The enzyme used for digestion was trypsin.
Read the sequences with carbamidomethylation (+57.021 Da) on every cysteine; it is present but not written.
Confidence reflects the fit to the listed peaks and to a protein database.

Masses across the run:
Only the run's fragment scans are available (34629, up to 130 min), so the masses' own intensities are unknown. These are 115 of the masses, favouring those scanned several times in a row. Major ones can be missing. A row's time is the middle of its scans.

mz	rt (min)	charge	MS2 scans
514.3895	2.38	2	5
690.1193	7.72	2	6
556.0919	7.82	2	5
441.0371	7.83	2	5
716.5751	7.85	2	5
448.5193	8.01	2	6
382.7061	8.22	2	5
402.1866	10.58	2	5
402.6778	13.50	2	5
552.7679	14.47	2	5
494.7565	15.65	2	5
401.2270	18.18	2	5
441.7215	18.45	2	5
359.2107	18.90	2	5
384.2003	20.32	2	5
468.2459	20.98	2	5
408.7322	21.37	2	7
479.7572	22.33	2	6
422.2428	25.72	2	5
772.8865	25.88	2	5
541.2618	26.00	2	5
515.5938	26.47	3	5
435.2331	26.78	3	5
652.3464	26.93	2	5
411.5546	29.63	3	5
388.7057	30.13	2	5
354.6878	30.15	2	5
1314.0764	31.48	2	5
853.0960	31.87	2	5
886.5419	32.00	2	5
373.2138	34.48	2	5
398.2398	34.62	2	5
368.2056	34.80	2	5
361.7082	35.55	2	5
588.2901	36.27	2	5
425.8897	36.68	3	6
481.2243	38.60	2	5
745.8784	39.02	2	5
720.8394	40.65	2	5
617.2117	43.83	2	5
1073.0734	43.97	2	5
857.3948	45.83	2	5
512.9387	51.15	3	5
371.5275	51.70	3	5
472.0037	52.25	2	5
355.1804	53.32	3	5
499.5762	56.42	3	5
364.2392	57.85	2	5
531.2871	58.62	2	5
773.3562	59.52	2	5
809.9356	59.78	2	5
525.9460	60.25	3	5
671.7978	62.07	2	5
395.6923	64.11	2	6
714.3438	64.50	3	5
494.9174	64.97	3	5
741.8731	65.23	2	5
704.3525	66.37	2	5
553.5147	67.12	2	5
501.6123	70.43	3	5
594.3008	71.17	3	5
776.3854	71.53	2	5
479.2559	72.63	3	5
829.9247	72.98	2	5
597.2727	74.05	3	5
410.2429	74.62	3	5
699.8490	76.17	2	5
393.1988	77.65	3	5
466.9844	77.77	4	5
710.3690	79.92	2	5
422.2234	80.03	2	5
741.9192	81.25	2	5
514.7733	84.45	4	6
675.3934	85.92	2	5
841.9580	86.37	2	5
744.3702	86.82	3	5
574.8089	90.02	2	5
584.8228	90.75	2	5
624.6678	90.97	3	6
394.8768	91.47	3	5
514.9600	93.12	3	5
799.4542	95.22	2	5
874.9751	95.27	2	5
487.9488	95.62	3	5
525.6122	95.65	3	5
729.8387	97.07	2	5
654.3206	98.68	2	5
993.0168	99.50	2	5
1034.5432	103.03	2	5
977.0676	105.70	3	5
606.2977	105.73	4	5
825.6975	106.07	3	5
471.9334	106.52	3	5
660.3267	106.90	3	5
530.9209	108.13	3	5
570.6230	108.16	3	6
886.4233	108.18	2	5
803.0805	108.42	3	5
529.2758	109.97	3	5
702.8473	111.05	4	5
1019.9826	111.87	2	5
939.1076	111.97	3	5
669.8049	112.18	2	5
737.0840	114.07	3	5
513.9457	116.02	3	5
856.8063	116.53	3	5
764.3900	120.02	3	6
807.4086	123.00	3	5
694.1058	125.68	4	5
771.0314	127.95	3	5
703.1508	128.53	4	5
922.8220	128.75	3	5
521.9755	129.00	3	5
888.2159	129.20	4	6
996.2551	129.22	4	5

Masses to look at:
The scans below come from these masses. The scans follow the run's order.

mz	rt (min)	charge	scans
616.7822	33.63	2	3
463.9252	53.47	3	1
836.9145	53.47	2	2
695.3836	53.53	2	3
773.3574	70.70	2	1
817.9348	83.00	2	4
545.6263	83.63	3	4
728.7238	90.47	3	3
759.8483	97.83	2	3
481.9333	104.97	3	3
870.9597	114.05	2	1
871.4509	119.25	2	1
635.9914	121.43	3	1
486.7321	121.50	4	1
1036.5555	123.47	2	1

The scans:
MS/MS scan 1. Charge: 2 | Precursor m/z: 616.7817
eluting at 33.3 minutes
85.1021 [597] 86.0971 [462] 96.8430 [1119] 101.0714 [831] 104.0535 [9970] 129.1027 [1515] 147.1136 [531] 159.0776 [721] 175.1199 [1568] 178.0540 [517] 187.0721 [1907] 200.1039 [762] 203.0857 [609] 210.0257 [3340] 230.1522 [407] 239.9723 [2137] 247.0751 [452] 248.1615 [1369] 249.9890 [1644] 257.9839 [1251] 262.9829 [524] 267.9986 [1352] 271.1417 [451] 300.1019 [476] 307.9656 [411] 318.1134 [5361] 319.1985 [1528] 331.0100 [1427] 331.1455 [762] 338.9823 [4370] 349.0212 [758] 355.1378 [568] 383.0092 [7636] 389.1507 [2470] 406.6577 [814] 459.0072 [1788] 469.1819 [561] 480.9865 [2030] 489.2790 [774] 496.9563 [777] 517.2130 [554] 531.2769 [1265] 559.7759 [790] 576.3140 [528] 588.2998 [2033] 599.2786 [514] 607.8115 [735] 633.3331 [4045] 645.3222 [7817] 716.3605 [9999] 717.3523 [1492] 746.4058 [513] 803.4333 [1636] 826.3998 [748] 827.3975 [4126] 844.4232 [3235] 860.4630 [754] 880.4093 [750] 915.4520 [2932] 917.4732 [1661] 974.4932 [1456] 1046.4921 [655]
Matched peaks:
101.0714 → imm(Q)
104.0535 → imm(M)
129.1027 → y1-H2O
147.1136 → y1
159.0776 → a2
187.0721 → b2
200.1039 → int(AQ)
203.0857 → int(MA)
230.1522 → y2-H2O
247.0751 → int(DM)
248.1615 → y2
271.1417 → int(AQA)
300.1019 → b3-H2O
318.1134 → b3
319.1985 → y3
331.1455 → int(MAQ)
389.1507 → b4
517.2130 → b5
531.2769 → y5
588.2998 → y6
645.3222 → y7
716.3605 → y8
827.3975 → y9-NH3
844.4232 → y9
915.4520 → y10
1046.4921 → y11
Putative peptide: ADMAQAGGPDATK (firm)

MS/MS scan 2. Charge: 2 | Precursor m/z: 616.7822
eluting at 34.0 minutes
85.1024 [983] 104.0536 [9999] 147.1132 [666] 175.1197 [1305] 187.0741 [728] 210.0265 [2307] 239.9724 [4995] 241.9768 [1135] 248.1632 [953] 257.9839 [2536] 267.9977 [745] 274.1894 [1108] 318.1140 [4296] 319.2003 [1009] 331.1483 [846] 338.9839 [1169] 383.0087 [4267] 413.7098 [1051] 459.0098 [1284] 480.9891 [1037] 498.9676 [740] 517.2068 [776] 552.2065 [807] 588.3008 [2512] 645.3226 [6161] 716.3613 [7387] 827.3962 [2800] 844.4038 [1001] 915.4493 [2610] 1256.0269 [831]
The same precursor as scan 1. Recurring here: that scan's y1, y2, y3, y6, y7, y8, y9 and y10.
Matched peaks:
104.0536 → imm(M)
147.1132 → y1
187.0741 → b2
248.1632 → y2
318.1140 → b3
319.2003 → y3
413.7098 → y9-H2O²⁺
517.2068 → b5
588.3008 → y6
645.3226 → y7
716.3613 → y8
827.3962 → y9-NH3
844.4038 → y9
915.4493 → y10
Putative peptide: ADMAQAGGPDATK (firm)

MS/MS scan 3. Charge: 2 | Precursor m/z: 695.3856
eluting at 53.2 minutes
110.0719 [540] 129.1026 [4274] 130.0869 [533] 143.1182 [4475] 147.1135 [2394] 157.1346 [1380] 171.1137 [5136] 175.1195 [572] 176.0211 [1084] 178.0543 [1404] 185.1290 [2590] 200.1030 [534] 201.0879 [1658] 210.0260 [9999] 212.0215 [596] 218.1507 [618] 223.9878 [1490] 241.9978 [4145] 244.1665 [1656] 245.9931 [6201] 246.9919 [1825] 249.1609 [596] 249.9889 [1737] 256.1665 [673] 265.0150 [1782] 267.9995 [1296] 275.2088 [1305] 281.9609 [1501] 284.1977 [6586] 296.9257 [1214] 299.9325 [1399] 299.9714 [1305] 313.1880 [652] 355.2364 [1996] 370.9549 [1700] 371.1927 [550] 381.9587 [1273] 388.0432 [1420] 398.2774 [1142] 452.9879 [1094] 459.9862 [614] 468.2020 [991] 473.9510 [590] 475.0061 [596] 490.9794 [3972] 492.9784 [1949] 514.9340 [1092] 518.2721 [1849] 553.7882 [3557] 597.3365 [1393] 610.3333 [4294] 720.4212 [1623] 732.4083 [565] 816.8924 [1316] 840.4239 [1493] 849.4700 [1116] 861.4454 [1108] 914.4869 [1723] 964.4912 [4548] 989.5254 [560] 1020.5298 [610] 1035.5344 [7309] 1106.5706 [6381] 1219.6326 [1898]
Matched peaks:
129.1026 → y1-H2O
130.0869 → y1-NH3
143.1182 → a2
147.1135 → y1
157.1346 → int(LA-CO)
171.1137 → b2
185.1290 → int(LA)
256.1665 → int(LAA)
275.2088 → y2
284.1977 → b3
355.2364 → b4
371.1927 → int(LAAD)
518.2721 → y10²⁺
553.7882 → y11²⁺
610.3333 → y12²⁺
720.4212 → y7
849.4700 → y8
964.4912 → y9
1035.5344 → y10
1106.5706 → y11
Putative peptide: GILAADESSGTIKK (fair); or GLLAADESSGTIKK (speculative)
These differ only by I and L, which have the same mass.

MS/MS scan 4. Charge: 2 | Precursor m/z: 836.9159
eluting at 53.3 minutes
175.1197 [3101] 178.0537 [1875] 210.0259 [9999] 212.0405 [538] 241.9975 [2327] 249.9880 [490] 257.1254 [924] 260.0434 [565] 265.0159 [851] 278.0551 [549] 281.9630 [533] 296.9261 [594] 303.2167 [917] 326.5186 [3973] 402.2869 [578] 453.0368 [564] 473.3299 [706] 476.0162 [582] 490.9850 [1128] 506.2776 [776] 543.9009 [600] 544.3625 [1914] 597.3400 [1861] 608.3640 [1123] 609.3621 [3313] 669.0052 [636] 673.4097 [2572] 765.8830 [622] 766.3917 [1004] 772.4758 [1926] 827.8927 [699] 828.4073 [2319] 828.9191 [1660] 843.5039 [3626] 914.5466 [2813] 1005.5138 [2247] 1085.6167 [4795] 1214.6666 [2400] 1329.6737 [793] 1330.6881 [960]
Matched peaks:
175.1197 → y1
257.1254 → b3
303.2167 → y2
402.2869 → y3
473.3299 → y4
506.2776 → y10-NH3²⁺
544.3625 → y5
673.4097 → y6
765.8830 → y15²⁺
766.3917 → y15²⁺ M+1
772.4758 → y7
828.4073 → precursor-NH3²⁺
843.5039 → y8
914.5466 → y9
1085.6167 → y11
1214.6666 → y12
1329.6737 → y13
1330.6881 → y13 M+1
Putative peptide: AANSDEGNAAVEAAVKR (firm)

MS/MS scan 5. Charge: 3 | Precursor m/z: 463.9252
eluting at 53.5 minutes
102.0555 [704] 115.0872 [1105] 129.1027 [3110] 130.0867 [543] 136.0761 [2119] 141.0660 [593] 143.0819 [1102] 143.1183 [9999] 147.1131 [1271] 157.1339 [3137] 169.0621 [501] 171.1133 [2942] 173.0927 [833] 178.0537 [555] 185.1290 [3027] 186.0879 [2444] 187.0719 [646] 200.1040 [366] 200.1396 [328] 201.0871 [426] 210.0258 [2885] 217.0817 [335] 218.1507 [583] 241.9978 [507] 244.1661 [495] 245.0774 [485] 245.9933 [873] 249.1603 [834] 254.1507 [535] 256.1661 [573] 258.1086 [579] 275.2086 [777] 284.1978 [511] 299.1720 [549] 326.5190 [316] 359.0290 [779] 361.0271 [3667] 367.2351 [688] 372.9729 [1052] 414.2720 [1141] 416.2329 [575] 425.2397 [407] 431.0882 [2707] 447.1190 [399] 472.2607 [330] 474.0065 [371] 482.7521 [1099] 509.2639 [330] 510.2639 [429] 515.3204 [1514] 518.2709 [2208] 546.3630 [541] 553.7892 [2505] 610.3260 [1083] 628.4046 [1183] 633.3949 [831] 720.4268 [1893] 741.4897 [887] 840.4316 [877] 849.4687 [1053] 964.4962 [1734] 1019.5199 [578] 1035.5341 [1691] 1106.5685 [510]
Matched peaks:
102.0555 → imm(E)
115.0872 → int(AA-CO)
129.1027 → y1-H2O
130.0867 → y1-NH3
143.0819 → int(AA)
143.1183 → a2
147.1131 → y1
157.1339 → int(LA-CO)
171.1133 → b2
185.1290 → int(LA)
187.0719 → int(AD)
217.0817 → int(ES)
245.0774 → int(DE)
256.1661 → int(LAA)
258.1086 → int(AAD)
275.2086 → y2
284.1978 → b3
416.2329 → y8-H2O²⁺
425.2397 → y8²⁺
482.7521 → y9²⁺
509.2639 → y10-H2O²⁺
518.2709 → y10²⁺
546.3630 → y5
553.7892 → y11²⁺
610.3260 → y12²⁺
633.3949 → y6
720.4268 → y7
849.4687 → y8
964.4962 → y9
1035.5341 → y10
1106.5685 → y11
Putative peptide: GILAADESSGTIKK (fair); or GLLAADESSGTIKK (speculative)
These differ only by I and L, which have the same mass.

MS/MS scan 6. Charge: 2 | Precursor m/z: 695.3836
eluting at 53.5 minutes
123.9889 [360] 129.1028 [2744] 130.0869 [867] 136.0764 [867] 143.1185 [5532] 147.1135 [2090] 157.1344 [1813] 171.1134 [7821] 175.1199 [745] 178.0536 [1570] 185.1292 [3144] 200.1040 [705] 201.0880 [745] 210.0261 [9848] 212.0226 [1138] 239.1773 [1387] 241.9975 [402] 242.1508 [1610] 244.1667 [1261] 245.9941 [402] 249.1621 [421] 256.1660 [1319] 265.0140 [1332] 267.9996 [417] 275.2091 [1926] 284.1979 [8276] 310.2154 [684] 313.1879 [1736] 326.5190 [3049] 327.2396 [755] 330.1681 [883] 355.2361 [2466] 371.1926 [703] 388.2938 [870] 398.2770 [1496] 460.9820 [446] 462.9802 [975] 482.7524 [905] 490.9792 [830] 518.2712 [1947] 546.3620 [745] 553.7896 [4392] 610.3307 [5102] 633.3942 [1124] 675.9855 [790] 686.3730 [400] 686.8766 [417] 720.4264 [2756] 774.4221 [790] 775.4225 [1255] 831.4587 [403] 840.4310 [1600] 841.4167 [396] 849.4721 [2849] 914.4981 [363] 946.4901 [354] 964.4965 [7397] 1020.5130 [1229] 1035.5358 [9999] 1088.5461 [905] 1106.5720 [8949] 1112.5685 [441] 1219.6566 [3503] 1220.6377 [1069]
Matched peaks:
129.1028 → y1-H2O
130.0869 → y1-NH3
143.1185 → a2
147.1135 → y1
157.1344 → int(LA-CO)
171.1134 → b2
185.1292 → int(LA)
256.1660 → int(LAA)
275.2091 → y2
284.1979 → b3
327.2396 → a4
355.2361 → b4
371.1926 → int(LAAD)
388.2938 → y3
482.7524 → y9²⁺
518.2712 → y10²⁺
546.3620 → y5
553.7896 → y11²⁺
610.3307 → y12²⁺
633.3942 → y6
686.3730 → precursor-H2O²⁺
686.8766 → precursor-NH3²⁺
720.4264 → y7
831.4587 → y8-H2O
849.4721 → y8
946.4901 → y9-H2O
964.4965 → y9
1035.5358 → y10
1106.5720 → y11
1219.6566 → y12
Putative peptide: GILAADESSGTIKK (fair); or GLLAADESSGTIKK (speculative)
These differ only by I and L, which have the same mass.

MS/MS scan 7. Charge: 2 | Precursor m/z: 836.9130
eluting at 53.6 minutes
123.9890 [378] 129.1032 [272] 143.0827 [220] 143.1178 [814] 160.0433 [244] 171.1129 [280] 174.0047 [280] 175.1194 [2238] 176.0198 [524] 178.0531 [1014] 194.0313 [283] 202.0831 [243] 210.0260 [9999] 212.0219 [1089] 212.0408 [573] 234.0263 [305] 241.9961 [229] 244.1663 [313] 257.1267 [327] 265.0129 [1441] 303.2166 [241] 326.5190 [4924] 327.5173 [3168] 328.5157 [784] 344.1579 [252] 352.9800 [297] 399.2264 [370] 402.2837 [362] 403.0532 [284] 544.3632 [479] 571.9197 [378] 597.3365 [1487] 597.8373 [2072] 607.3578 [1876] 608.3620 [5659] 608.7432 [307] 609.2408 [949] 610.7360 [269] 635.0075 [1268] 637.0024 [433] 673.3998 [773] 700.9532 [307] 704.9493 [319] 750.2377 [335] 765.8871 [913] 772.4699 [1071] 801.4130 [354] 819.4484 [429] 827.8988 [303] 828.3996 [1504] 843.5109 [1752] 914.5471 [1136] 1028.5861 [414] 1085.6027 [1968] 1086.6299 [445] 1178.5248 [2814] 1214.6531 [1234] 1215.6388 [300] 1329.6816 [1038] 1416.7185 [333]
The same precursor as scan 4 and at about the same time. Recurring here: that scan's y6, y7, y8, y9, y11, y12, y13 and y15²⁺.
Matched peaks:
143.0827 → b2
175.1194 → y1
257.1267 → b3
303.2166 → y2
344.1579 → b4
402.2837 → y3
544.3632 → y5
673.3998 → y6
765.8871 → y15²⁺
772.4699 → y7
801.4130 → y16²⁺
828.3996 → precursor-NH3²⁺
843.5109 → y8
914.5471 → y9
1028.5861 → y10
1085.6027 → y11
1214.6531 → y12
1329.6816 → y13
1416.7185 → y14
Putative peptide: AANSDEGNAAVEAAVKR (firm)

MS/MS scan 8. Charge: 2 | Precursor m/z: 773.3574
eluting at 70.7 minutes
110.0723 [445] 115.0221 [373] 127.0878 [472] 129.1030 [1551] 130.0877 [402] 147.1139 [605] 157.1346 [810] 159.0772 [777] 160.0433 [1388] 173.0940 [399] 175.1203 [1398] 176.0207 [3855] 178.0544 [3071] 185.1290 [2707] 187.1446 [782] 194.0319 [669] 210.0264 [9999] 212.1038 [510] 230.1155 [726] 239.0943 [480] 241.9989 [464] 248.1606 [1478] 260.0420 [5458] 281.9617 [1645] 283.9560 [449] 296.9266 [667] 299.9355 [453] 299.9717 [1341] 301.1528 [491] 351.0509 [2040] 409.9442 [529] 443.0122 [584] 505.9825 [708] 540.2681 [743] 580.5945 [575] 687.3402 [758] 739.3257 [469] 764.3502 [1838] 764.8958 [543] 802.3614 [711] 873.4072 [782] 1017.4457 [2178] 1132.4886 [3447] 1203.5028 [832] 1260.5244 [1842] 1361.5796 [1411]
Matched peaks:
129.1030 → y1-H2O
130.0877 → y1-NH3
147.1139 → y1
157.1346 → a2
185.1290 → b2
212.1038 → int(ATG-H2O)
230.1155 → int(ATG)
248.1606 → y2
301.1528 → int(ATGA)
540.2681 → y4
687.3402 → y5
764.3502 → precursor-H2O²⁺
802.3614 → y6
873.4072 → y7
1017.4457 → y9
1132.4886 → y10
1203.5028 → y11
1260.5244 → y12
1361.5796 → y13
Putative peptide: LATGAN[Deamidated]GSADFYETK (firm)

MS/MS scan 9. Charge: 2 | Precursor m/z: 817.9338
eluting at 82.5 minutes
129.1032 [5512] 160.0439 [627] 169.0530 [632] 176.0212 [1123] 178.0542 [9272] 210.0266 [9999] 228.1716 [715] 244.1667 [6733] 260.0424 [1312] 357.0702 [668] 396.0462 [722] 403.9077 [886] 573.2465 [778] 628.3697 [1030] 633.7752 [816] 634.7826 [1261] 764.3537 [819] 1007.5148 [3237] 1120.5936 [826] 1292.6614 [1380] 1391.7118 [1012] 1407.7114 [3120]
Matched peaks:
129.1032 → y1-H2O
228.1716 → b2
244.1667 → y2
628.3697 → b6
1007.5148 → y9
1120.5936 → y10
1391.7118 → b13
1407.7114 → y13
Putative peptide: VKDTAITYAELADPK (good)

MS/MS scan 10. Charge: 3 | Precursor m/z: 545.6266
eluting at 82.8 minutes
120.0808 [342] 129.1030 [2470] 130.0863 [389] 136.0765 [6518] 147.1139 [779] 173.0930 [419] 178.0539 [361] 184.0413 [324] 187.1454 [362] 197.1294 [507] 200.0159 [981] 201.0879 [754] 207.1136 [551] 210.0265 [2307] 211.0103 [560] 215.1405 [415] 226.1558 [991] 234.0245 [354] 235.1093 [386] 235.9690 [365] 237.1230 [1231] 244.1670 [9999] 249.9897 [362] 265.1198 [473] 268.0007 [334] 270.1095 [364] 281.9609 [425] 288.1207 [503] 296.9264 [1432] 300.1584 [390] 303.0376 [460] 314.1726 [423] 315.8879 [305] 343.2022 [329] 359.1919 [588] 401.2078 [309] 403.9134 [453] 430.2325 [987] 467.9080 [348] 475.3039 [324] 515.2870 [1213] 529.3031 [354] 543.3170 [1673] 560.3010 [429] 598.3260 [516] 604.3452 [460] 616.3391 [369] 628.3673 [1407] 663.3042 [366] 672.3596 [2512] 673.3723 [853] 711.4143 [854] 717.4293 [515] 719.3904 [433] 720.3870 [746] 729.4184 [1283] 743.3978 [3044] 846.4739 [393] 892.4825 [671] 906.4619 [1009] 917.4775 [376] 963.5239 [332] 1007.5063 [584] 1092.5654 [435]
The same neutral mass as scan 9, in a different charge state and at about the same time. Recurring here: scan 9's b6, y2 and y9.
Matched peaks:
129.1030 → y1-H2O
130.0863 → y1-NH3
136.0765 → imm(Y)
147.1139 → y1
173.0930 → int(TA)
187.1454 → int(IT-CO)
197.1294 → int(IT-H2O)
201.0879 → int(AE)
207.1136 → int(YA-CO)
215.1405 → int(IT)
226.1558 → y2-H2O
235.1093 → int(YA)
237.1230 → int(TY-CO)
244.1670 → y2
265.1198 → int(TY)
270.1095 → int(DTA-H2O)
288.1207 → int(DTA)
300.1584 → int(LAD)
314.1726 → int(AEL)
343.2022 → b3
359.1919 → y3
401.2078 → int(DTAI)
430.2325 → y4
515.2870 → b5
543.3170 → y5
628.3673 → b6
672.3596 → y6
711.4143 → b7-H2O
729.4184 → b7
743.3978 → y7
892.4825 → b8
906.4619 → y8
963.5239 → b9
1007.5063 → y9
1092.5654 → b10
Putative peptide: VKDTAITYAELADPK (firm)

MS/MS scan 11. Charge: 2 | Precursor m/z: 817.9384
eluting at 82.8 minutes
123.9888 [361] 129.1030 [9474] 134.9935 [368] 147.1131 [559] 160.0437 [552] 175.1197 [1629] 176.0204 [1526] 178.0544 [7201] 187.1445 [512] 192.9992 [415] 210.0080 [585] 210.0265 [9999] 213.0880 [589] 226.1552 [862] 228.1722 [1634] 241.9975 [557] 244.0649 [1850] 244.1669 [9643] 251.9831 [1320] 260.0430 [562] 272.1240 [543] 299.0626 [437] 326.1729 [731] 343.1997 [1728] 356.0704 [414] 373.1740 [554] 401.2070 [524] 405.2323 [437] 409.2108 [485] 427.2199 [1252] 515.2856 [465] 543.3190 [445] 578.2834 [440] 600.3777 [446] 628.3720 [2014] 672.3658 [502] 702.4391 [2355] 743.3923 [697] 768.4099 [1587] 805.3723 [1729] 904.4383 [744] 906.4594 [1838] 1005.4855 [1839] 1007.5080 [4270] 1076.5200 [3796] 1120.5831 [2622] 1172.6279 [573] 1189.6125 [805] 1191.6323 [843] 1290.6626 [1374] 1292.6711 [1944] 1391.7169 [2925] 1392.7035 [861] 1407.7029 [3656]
The same neutral mass as scan 10, in a different charge state and at about the same time. Recurring here: scan 10's b6, y1, y2, y5, y6, y7, y8 and y9.
Matched peaks:
129.1030 → y1-H2O
147.1131 → y1
213.0880 → int(DP)
226.1552 → y2-H2O
228.1722 → b2
244.1669 → y2
326.1729 → b3-NH3
343.1997 → b3
401.2070 → int(DTAI)
427.2199 → b4-NH3
515.2856 → b5
543.3190 → y5
600.3777 → a6
628.3720 → b6
672.3658 → y6
743.3923 → y7
768.4099 → y14²⁺
906.4594 → y8
1007.5080 → y9
1120.5831 → y10
1191.6323 → y11
1292.6711 → y12
1391.7169 → b13
1407.7029 → y13
Putative peptide: VKDTAITYAELADPK (firm)

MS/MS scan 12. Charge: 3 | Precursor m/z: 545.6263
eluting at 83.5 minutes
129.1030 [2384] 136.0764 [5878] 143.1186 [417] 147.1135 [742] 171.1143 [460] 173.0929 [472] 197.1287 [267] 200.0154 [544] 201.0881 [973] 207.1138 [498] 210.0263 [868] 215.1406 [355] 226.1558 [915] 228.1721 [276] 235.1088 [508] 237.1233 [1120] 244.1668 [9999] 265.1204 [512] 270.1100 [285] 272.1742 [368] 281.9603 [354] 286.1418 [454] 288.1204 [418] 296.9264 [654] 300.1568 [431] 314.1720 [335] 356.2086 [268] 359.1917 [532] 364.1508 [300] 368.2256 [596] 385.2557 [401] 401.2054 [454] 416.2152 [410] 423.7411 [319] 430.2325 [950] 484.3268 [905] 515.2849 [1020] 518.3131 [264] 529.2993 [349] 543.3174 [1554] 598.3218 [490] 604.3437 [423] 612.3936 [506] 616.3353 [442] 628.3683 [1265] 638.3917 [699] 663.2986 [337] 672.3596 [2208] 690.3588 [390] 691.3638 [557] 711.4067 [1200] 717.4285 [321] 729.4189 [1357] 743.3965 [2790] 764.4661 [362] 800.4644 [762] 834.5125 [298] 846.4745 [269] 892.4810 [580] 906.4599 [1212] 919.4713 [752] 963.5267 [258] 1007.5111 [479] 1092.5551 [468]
Same precursor as scan 10. The peaks in common include that scan's y2, y3, y4, y5, y6, y7, y8 and y9.
Matched peaks:
129.1030 → y1-H2O
136.0764 → imm(Y)
147.1135 → y1
173.0929 → int(TA)
197.1287 → int(IT-H2O)
201.0881 → int(AE)
207.1138 → int(YA-CO)
215.1406 → int(IT)
226.1558 → y2-H2O
228.1721 → b2
235.1088 → int(YA)
237.1233 → int(TY-CO)
244.1668 → y2
265.1204 → int(TY)
270.1100 → int(DTA-H2O)
288.1204 → int(DTA)
300.1568 → int(LAD)
314.1720 → int(AEL)
356.2086 → b7-H2O²⁺
359.1917 → y3
364.1508 → int(YAE)
401.2054 → int(DTAI)
416.2152 → int(KDTA)
430.2325 → y4
515.2849 → b5
543.3174 → y5
628.3683 → b6
672.3596 → y6
711.4067 → b7-H2O
729.4189 → b7
743.3965 → y7
892.4810 → b8
906.4599 → y8
963.5267 → b9
1007.5111 → y9
1092.5551 → b10
Putative peptide: VKDTAITYAELADPK (firm)

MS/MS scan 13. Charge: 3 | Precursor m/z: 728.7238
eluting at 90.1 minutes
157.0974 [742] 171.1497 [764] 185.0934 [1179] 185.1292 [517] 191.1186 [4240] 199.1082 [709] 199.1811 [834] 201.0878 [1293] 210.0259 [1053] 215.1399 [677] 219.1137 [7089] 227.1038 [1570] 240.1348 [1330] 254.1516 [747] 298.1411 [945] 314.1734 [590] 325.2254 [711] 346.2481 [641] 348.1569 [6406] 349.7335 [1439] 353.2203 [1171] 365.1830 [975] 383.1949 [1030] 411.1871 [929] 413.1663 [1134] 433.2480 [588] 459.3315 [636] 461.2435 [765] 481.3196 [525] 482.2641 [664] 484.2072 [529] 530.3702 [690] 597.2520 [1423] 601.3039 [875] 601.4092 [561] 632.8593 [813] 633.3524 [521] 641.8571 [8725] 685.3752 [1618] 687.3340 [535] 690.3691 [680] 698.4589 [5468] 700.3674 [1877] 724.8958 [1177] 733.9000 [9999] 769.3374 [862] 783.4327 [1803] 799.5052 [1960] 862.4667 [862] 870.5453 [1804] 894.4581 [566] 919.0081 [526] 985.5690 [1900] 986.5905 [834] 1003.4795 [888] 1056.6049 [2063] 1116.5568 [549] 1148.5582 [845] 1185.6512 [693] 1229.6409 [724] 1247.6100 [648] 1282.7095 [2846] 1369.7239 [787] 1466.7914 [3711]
Matched peaks:
157.0974 → int(PS-CO)
185.0934 → int(PS)
185.1292 → int(AL)
191.1186 → a2
199.1082 → int(TP)
201.0878 → int(AE)
219.1137 → b2
227.1038 → int(PE)
240.1348 → int(PAA)
298.1411 → int(PEA)
314.1734 → int(AEL)
346.2481 → y3
348.1569 → b3
349.7335 → y7²⁺
353.2203 → int(PAAL)
411.1871 → int(PSPE)
413.1663 → int(PEAD)
433.2480 → a4
459.3315 → y4
461.2435 → b4
484.2072 → int(PEADA)
530.3702 → y5
597.2520 → int(PSPEAD)
601.3039 → b6-H2O
601.4092 → y6
632.8593 → y13-H2O²⁺
633.3524 → y13-NH3²⁺
641.8571 → y13²⁺
685.3752 → y14²⁺
698.4589 → y7
700.3674 → b7-H2O
724.8958 → y15-H2O²⁺
733.9000 → y15²⁺
783.4327 → y16²⁺
799.5052 → y8
862.4667 → y18²⁺
870.5453 → y9
919.0081 → y19²⁺
985.5690 → y10
1056.6049 → y11
1185.6512 → y12
1282.7095 → y13
1369.7239 → y14
1466.7914 → y15
Putative peptide: FAELGTVPSPEADATPAALKAK (firm)

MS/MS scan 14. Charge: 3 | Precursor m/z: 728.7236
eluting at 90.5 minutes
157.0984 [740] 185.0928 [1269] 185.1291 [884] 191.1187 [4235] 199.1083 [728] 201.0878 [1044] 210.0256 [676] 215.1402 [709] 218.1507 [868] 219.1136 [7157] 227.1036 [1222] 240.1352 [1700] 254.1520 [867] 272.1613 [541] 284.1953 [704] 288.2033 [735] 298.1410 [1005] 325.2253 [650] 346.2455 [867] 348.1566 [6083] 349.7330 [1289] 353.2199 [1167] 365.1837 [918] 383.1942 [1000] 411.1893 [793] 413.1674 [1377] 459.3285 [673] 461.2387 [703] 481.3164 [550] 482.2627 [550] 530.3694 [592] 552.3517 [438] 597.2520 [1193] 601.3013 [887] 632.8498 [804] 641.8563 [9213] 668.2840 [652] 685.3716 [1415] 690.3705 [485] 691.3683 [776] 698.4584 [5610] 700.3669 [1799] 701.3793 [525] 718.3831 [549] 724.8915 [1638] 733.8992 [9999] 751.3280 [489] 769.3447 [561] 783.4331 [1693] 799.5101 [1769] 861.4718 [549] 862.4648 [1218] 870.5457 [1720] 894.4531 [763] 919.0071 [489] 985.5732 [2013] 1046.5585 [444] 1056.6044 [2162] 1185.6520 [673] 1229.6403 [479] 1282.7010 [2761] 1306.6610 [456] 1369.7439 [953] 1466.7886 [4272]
The same precursor as scan 13 and at about the same time. The peaks in common include scan 13's y13²⁺, y14, y14²⁺, y15, y15²⁺, y16²⁺, y18²⁺ and y19²⁺.
Matched peaks:
157.0984 → int(PS-CO)
185.0928 → int(PS)
185.1291 → int(AL)
191.1187 → a2
199.1083 → int(TP)
201.0878 → int(AE)
218.1507 → y2
219.1136 → b2
227.1036 → int(PE)
240.1352 → int(PAA)
254.1520 → int(LGT-H2O)
272.1613 → int(LGT)
298.1410 → int(PEA)
346.2455 → y3
348.1566 → b3
349.7330 → y7²⁺
353.2199 → int(PAAL)
411.1893 → int(PSPE)
413.1674 → int(PEAD)
459.3285 → y4
461.2387 → b4
481.3164 → int(PAALK)
530.3694 → y5
552.3517 → int(PAALKA)
597.2520 → int(PSPEAD)
601.3013 → b6-H2O
632.8498 → y13-H2O²⁺
641.8563 → y13²⁺
685.3716 → y14²⁺
698.4584 → y7
700.3669 → b7-H2O
718.3831 → b7
724.8915 → y15-H2O²⁺
733.8992 → y15²⁺
783.4331 → y16²⁺
799.5101 → y8
862.4648 → y18²⁺
870.5457 → y9
919.0071 → y19²⁺
985.5732 → y10
1056.6044 → y11
1185.6520 → y12
1282.7010 → y13
1369.7439 → y14
1466.7886 → y15
Putative peptide: FAELGTVPSPEADATPAALKAK (firm)

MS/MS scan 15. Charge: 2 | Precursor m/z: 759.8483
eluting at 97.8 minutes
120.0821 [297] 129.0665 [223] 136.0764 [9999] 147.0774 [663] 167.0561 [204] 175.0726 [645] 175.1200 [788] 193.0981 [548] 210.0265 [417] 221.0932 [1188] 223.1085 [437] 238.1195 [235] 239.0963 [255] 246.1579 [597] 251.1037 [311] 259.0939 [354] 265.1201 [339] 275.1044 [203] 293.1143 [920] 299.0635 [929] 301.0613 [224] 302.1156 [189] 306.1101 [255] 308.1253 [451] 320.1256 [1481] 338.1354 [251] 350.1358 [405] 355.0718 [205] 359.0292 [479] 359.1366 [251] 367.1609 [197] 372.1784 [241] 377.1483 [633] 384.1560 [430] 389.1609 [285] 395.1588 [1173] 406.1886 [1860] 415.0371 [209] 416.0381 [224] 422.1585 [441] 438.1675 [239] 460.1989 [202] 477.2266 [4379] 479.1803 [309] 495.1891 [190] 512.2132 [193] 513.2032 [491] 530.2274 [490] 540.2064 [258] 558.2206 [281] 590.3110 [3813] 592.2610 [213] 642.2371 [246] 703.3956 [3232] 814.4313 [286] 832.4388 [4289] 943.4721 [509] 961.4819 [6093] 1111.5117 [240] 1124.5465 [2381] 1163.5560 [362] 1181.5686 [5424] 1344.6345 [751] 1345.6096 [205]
Matched peaks:
136.0764 → imm(Y)
147.0774 → a2
175.0726 → b2
175.1200 → y1
193.0981 → int(YG-CO)
221.0932 → int(YG)
223.1085 → int(SY-CO)
246.1579 → y2
251.1037 → int(SY)
259.0939 → int(EE)
265.1201 → int(YE-CO)
275.1044 → int(YE-H2O)
293.1143 → int(YE)
308.1253 → int(SYG)
320.1256 → b3-H2O
338.1354 → b3
350.1358 → int(GYE)
367.1609 → a4
372.1784 → int(EEL)
377.1483 → b4-H2O
384.1560 → int(YGY)
389.1609 → y3-NH3
395.1588 → b4
406.1886 → y3
422.1585 → int(YEE)
460.1989 → y4-NH3
477.2266 → y4
479.1803 → int(GYEE)
513.2032 → int(YGYE)
530.2274 → a5
540.2064 → b5-H2O
558.2206 → b5
590.3110 → y5
703.3956 → y6
814.4313 → y7-H2O
832.4388 → y7
943.4721 → y8-H2O
961.4819 → y8
1124.5465 → y9
1163.5560 → y10-H2O
1181.5686 → y10
1344.6345 → y11
Putative peptide: SSYGYEELLACAR (firm)

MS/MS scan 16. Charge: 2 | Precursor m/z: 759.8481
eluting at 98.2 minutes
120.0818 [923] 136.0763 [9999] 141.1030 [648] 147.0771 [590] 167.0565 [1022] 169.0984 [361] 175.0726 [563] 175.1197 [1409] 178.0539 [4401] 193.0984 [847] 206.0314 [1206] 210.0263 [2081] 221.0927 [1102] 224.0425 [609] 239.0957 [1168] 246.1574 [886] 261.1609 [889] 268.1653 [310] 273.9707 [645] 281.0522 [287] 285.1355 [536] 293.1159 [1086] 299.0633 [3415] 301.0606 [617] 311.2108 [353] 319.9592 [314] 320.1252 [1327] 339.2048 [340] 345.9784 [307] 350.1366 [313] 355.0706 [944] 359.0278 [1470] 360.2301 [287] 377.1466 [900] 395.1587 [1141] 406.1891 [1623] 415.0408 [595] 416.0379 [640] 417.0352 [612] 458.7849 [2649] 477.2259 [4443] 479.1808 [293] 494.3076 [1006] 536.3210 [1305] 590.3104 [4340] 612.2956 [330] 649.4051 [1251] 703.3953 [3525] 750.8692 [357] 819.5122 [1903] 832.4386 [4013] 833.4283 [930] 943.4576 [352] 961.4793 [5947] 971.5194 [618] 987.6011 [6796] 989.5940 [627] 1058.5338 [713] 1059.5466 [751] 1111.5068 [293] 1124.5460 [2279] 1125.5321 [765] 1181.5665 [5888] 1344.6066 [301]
Same precursor as scan 15 and at about the same time. Recurring here: scan 15's y3, y4, y5, y6, y7, y8, y9 and y10.
Matched peaks:
136.0763 → imm(Y)
147.0771 → a2
175.0726 → b2
175.1197 → y1
193.0984 → int(YG-CO)
221.0927 → int(YG)
246.1574 → y2
293.1159 → int(YE)
320.1252 → b3-H2O
350.1366 → int(GYE)
377.1466 → b4-H2O
395.1587 → b4
406.1891 → y3
477.2259 → y4
479.1808 → int(GYEE)
590.3104 → y5
703.3953 → y6
832.4386 → y7
961.4793 → y8
1124.5460 → y9
1181.5665 → y10
Putative peptide: SSYGYEELLACAR (firm)

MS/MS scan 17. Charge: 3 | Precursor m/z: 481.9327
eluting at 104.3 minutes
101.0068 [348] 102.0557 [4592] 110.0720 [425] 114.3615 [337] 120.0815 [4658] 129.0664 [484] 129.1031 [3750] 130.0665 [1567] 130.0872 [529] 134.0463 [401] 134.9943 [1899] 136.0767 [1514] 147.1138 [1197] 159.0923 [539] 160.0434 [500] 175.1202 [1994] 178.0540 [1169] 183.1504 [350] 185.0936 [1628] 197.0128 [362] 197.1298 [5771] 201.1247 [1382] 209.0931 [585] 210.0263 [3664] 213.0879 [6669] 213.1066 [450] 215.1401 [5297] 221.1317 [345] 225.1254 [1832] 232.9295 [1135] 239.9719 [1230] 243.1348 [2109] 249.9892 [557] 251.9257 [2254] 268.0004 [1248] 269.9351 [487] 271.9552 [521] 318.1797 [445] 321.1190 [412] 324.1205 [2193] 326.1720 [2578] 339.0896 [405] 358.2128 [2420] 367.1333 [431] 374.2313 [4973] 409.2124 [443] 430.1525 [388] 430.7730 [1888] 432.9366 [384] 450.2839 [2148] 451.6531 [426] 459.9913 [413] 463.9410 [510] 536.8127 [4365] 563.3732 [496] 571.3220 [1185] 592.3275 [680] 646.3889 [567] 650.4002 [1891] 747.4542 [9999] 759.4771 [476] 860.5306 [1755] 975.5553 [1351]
Matched peaks:
102.0557 → a1
120.0815 → imm(F)
175.1202 → y1
185.0936 → int(PS)
201.1247 → int(SI)
213.0879 → int(PD)
215.1401 → a2
225.1254 → b2-H2O
243.1348 → b2
326.1720 → int(PDL)
358.2128 → y9³⁺
374.2313 → y6²⁺
430.7730 → y7²⁺
450.2839 → y3
536.8127 → y9²⁺
563.3732 → y4
592.3275 → y10-H2O²⁺
650.4002 → y5
747.4542 → y6
860.5306 → y7
Putative peptide: ELEPDLPSIFKR (firm)

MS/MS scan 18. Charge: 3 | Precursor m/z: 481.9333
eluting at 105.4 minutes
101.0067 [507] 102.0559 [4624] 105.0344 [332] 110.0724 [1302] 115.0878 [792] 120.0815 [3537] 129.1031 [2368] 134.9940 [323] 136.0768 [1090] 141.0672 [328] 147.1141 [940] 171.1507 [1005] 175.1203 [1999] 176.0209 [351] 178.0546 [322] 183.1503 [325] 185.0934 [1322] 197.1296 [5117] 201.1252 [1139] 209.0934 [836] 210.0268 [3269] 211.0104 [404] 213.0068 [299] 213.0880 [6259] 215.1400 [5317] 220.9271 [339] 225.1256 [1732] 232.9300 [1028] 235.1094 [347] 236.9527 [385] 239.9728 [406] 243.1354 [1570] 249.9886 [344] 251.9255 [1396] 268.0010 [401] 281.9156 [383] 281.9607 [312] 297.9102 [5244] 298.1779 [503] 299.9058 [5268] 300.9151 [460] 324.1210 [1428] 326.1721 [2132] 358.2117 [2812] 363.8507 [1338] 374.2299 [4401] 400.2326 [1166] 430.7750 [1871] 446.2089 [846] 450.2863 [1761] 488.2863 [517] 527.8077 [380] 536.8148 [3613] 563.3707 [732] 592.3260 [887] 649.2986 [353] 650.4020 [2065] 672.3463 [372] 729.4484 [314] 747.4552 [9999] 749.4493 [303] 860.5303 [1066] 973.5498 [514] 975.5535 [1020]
Same precursor as scan 17. Recurring here: scan 17's y4, y5, y6, y6²⁺, y7, y7²⁺, y9²⁺ and y9³⁺.
Matched peaks:
102.0559 → a1
120.0815 → imm(F)
175.1203 → y1
185.0934 → int(PS)
201.1252 → int(SI)
213.0880 → int(PD)
215.1400 → a2
225.1256 → b2-H2O
243.1354 → b2
298.1779 → int(LPS)
326.1721 → int(PDL)
358.2117 → y9³⁺
374.2299 → y6²⁺
430.7750 → y7²⁺
450.2863 → y3
488.2863 → y8²⁺
527.8077 → y9-H2O²⁺
536.8148 → y9²⁺
563.3707 → y4
592.3260 → y10-H2O²⁺
650.4020 → y5
729.4484 → y6-H2O
747.4552 → y6
860.5303 → y7
975.5535 → y8
Putative peptide: ELEPDLPSIFKR (firm)

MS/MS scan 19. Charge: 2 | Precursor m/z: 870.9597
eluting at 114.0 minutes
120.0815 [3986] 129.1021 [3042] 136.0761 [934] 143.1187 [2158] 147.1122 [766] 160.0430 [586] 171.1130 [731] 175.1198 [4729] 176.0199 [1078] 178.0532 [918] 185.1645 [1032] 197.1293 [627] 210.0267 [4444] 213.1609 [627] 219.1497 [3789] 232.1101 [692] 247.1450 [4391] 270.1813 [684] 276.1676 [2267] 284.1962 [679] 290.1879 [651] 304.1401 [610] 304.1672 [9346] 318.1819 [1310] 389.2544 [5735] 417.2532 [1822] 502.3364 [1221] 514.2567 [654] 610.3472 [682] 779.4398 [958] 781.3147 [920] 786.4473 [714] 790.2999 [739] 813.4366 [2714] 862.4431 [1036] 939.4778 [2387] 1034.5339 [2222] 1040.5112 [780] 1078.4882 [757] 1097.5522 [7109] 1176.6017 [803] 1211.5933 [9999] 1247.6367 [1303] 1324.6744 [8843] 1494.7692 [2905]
Matched peaks:
120.0815 → imm(F)
136.0761 → imm(Y)
143.1187 → int(GI-CO)
171.1130 → int(GI)
175.1198 → y1
219.1497 → a2
247.1450 → b2
276.1676 → y2
284.1962 → int(GIL)
304.1672 → b3
318.1819 → int(FGI)
389.2544 → y3
417.2532 → b4
502.3364 → y4
779.4398 → y6
862.4431 → precursor-NH3²⁺
939.4778 → y7
1040.5112 → y8
1097.5522 → y9
1211.5933 → y10
1324.6744 → y11
1494.7692 → y13
Putative peptide: VFGILNGTCNYILTR (firm)

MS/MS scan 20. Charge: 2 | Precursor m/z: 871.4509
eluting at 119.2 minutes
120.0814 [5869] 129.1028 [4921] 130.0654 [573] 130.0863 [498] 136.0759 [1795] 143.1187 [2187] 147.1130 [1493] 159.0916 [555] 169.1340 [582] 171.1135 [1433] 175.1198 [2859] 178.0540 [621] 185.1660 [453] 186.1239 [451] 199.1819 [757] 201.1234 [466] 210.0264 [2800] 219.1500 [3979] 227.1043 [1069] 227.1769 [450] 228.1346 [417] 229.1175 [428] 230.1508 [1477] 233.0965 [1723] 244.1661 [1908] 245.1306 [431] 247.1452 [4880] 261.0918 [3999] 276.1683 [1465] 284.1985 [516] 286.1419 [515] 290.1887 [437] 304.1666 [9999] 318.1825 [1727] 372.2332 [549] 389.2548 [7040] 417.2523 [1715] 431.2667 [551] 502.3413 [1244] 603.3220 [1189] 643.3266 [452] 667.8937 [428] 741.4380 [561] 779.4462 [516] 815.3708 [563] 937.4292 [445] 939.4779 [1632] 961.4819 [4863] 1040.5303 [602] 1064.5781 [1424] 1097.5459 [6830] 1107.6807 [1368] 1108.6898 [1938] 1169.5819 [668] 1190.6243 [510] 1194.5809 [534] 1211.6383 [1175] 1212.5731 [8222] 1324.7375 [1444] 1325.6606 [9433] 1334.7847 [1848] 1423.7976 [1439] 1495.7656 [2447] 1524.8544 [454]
Compared with scan 19, the neutral mass is about 0.98 Da heavier. Recurring here: scan 19's y1, y2, y3, y4, y6, y7, y8 and y9. Moved by the same mass: that scan's y10 to 1212.5731, y11 to 1325.6606, y13 to 1495.7656.
Matched peaks:
120.0814 → imm(F)
136.0759 → imm(Y)
143.1187 → int(GI-CO)
171.1135 → int(GI)
175.1198 → y1
199.1819 → int(IL-CO)
201.1234 → int(LN[Deamidated]-CO)
219.1500 → a2
227.1769 → int(IL)
229.1175 → int(LN[Deamidated])
247.1452 → b2
276.1683 → y2
284.1985 → int(GIL)
286.1419 → int(LN[Deamidated]G)
304.1666 → b3
318.1825 → int(FGI)
389.2548 → y3
417.2523 → b4
431.2667 → int(FGIL)
502.3413 → y4
779.4462 → y6
939.4779 → y7
1040.5303 → y8
1097.5459 → y9
1212.5731 → y10
1325.6606 → y11
1495.7656 → y13
Putative peptide: VFGILN[Deamidated]GTCNYILTR (firm)

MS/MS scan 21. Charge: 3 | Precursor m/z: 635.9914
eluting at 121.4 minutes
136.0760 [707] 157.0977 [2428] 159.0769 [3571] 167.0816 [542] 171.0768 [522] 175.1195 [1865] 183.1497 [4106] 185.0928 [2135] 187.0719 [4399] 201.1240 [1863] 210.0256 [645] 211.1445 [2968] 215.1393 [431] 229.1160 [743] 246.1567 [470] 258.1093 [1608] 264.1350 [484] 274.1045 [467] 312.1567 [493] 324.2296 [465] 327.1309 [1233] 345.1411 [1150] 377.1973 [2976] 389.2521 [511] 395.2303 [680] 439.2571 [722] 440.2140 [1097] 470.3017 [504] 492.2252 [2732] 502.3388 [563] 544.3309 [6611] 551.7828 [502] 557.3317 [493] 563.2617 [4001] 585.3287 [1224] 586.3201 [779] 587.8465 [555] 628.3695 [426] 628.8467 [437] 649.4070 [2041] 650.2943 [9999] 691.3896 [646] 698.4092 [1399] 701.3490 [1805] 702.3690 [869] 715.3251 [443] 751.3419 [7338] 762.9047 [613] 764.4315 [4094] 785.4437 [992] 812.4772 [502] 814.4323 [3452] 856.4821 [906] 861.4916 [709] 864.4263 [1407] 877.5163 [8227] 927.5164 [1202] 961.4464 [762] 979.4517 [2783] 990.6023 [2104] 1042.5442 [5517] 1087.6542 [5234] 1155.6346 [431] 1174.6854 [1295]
Matched peaks:
159.0769 → a2
175.1195 → y1
187.0719 → b2
201.1240 → int(SI)
215.1393 → int(LT)
246.1567 → y2
258.1093 → b3
274.1045 → int(SAD)
327.1309 → b4-H2O
345.1411 → b4
377.1973 → y3
440.2140 → b5-H2O
470.3017 → int(IKDL)
492.2252 → y4
563.2617 → y5
586.3201 → b6
628.8467 → b12²⁺
650.2943 → y6
701.3490 → b7
751.3419 → y7
814.4323 → b8
864.4263 → y8
927.5164 → b9
961.4464 → y9-H2O
979.4517 → y9
1042.5442 → b10
1155.6346 → b11
Putative peptide: DAASIKDLIDLTSADMAR (firm)

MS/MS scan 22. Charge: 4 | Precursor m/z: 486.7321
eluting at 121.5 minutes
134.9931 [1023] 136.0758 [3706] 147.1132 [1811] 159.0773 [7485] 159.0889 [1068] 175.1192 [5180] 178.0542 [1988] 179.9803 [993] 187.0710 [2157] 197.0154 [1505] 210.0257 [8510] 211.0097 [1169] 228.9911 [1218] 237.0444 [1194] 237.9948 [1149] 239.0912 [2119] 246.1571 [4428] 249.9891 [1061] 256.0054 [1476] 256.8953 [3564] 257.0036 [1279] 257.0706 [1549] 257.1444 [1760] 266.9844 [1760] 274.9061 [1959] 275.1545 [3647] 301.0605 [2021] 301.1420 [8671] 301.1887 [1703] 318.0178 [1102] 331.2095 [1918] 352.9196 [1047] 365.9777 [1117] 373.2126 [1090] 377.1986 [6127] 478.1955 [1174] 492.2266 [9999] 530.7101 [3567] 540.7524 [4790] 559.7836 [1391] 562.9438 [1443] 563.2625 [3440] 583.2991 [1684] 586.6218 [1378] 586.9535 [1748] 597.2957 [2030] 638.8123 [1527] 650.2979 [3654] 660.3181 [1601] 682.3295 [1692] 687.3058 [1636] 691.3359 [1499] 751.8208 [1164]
Relative to scan 21, this peptide measures about 37.95 Da heavier. The peaks in common include scan 21's b2, y1, y2, y3, y4, y5 and y6.
Matched peaks:
159.0773 → a2
175.1192 → y1
187.0710 → b2
246.1571 → y2
373.2126 → int(LTSA)
377.1986 → y3
492.2266 → y4
540.7524 → b10²⁺
562.9438 → y15³⁺
563.2625 → y5
586.6218 → y16³⁺
586.9535 → y16³⁺ M+1
597.2957 → b11²⁺
638.8123 → b12-H2O²⁺
650.2979 → y6
682.3295 → b13-H2O²⁺
691.3359 → b13²⁺
Putative peptide: DAASIKDLIDLTSADMAR plus a calcium ion in place of two protons (+37.947 Da), site not determined (good)

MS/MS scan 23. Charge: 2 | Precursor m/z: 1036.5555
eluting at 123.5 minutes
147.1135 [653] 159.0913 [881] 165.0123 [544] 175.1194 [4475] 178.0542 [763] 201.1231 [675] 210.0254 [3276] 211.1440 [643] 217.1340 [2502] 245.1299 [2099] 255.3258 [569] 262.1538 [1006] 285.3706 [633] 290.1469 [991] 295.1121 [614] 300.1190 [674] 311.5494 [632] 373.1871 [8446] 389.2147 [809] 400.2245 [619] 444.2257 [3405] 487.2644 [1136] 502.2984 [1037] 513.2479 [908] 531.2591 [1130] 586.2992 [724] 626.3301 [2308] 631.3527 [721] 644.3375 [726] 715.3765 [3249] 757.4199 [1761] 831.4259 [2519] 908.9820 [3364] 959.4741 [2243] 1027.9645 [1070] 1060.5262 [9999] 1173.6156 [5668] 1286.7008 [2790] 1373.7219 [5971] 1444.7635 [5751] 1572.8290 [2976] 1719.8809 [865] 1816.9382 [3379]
Matched peaks:
175.1194 → y1
201.1231 → int(SL)
211.1440 → int(IP)
217.1340 → int(PF-CO)
245.1299 → int(PF)
290.1469 → y2
373.1871 → int(PFQ)
389.2147 → y3
444.2257 → int(PFQA)
502.2984 → y4
531.2591 → int(PFQAS)
631.3527 → y5
644.3375 → int(PFQASL)
831.4259 → y7
908.9820 → y16²⁺
959.4741 → y8
1060.5262 → y9
1173.6156 → y10
1286.7008 → y11
1373.7219 → y12
1444.7635 → y13
1572.8290 → y14
1719.8809 → y15
1816.9382 → y16
Putative peptide: AAIPFQASLITQAEELVDR (firm)

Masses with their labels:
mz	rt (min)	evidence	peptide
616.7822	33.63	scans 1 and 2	ADMAQAGGPDATK
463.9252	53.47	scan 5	GILAADESSGTIKK (I or L uncertain)
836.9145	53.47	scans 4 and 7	AANSDEGNAAVEAAVKR
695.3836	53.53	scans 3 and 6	GILAADESSGTIKK (I or L uncertain)
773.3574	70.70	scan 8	LATGAN[Deamidated]GSADFYETK
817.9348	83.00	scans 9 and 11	VKDTAITYAELADPK
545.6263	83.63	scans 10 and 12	VKDTAITYAELADPK
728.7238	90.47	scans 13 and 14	FAELGTVPSPEADATPAALKAK
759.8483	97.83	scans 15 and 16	SSYGYEELLACAR
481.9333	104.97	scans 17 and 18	ELEPDLPSIFKR
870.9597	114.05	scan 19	VFGILNGTCNYILTR
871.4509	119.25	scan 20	VFGILN[Deamidated]GTCNYILTR
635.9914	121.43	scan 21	DAASIKDLIDLTSADMAR
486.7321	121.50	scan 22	DAASIKDLIDLTSADMAR, carrying a calcium ion in place of two protons (+37.947 Da) at an undetermined site
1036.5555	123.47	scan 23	AAIPFQASLITQAEELVDR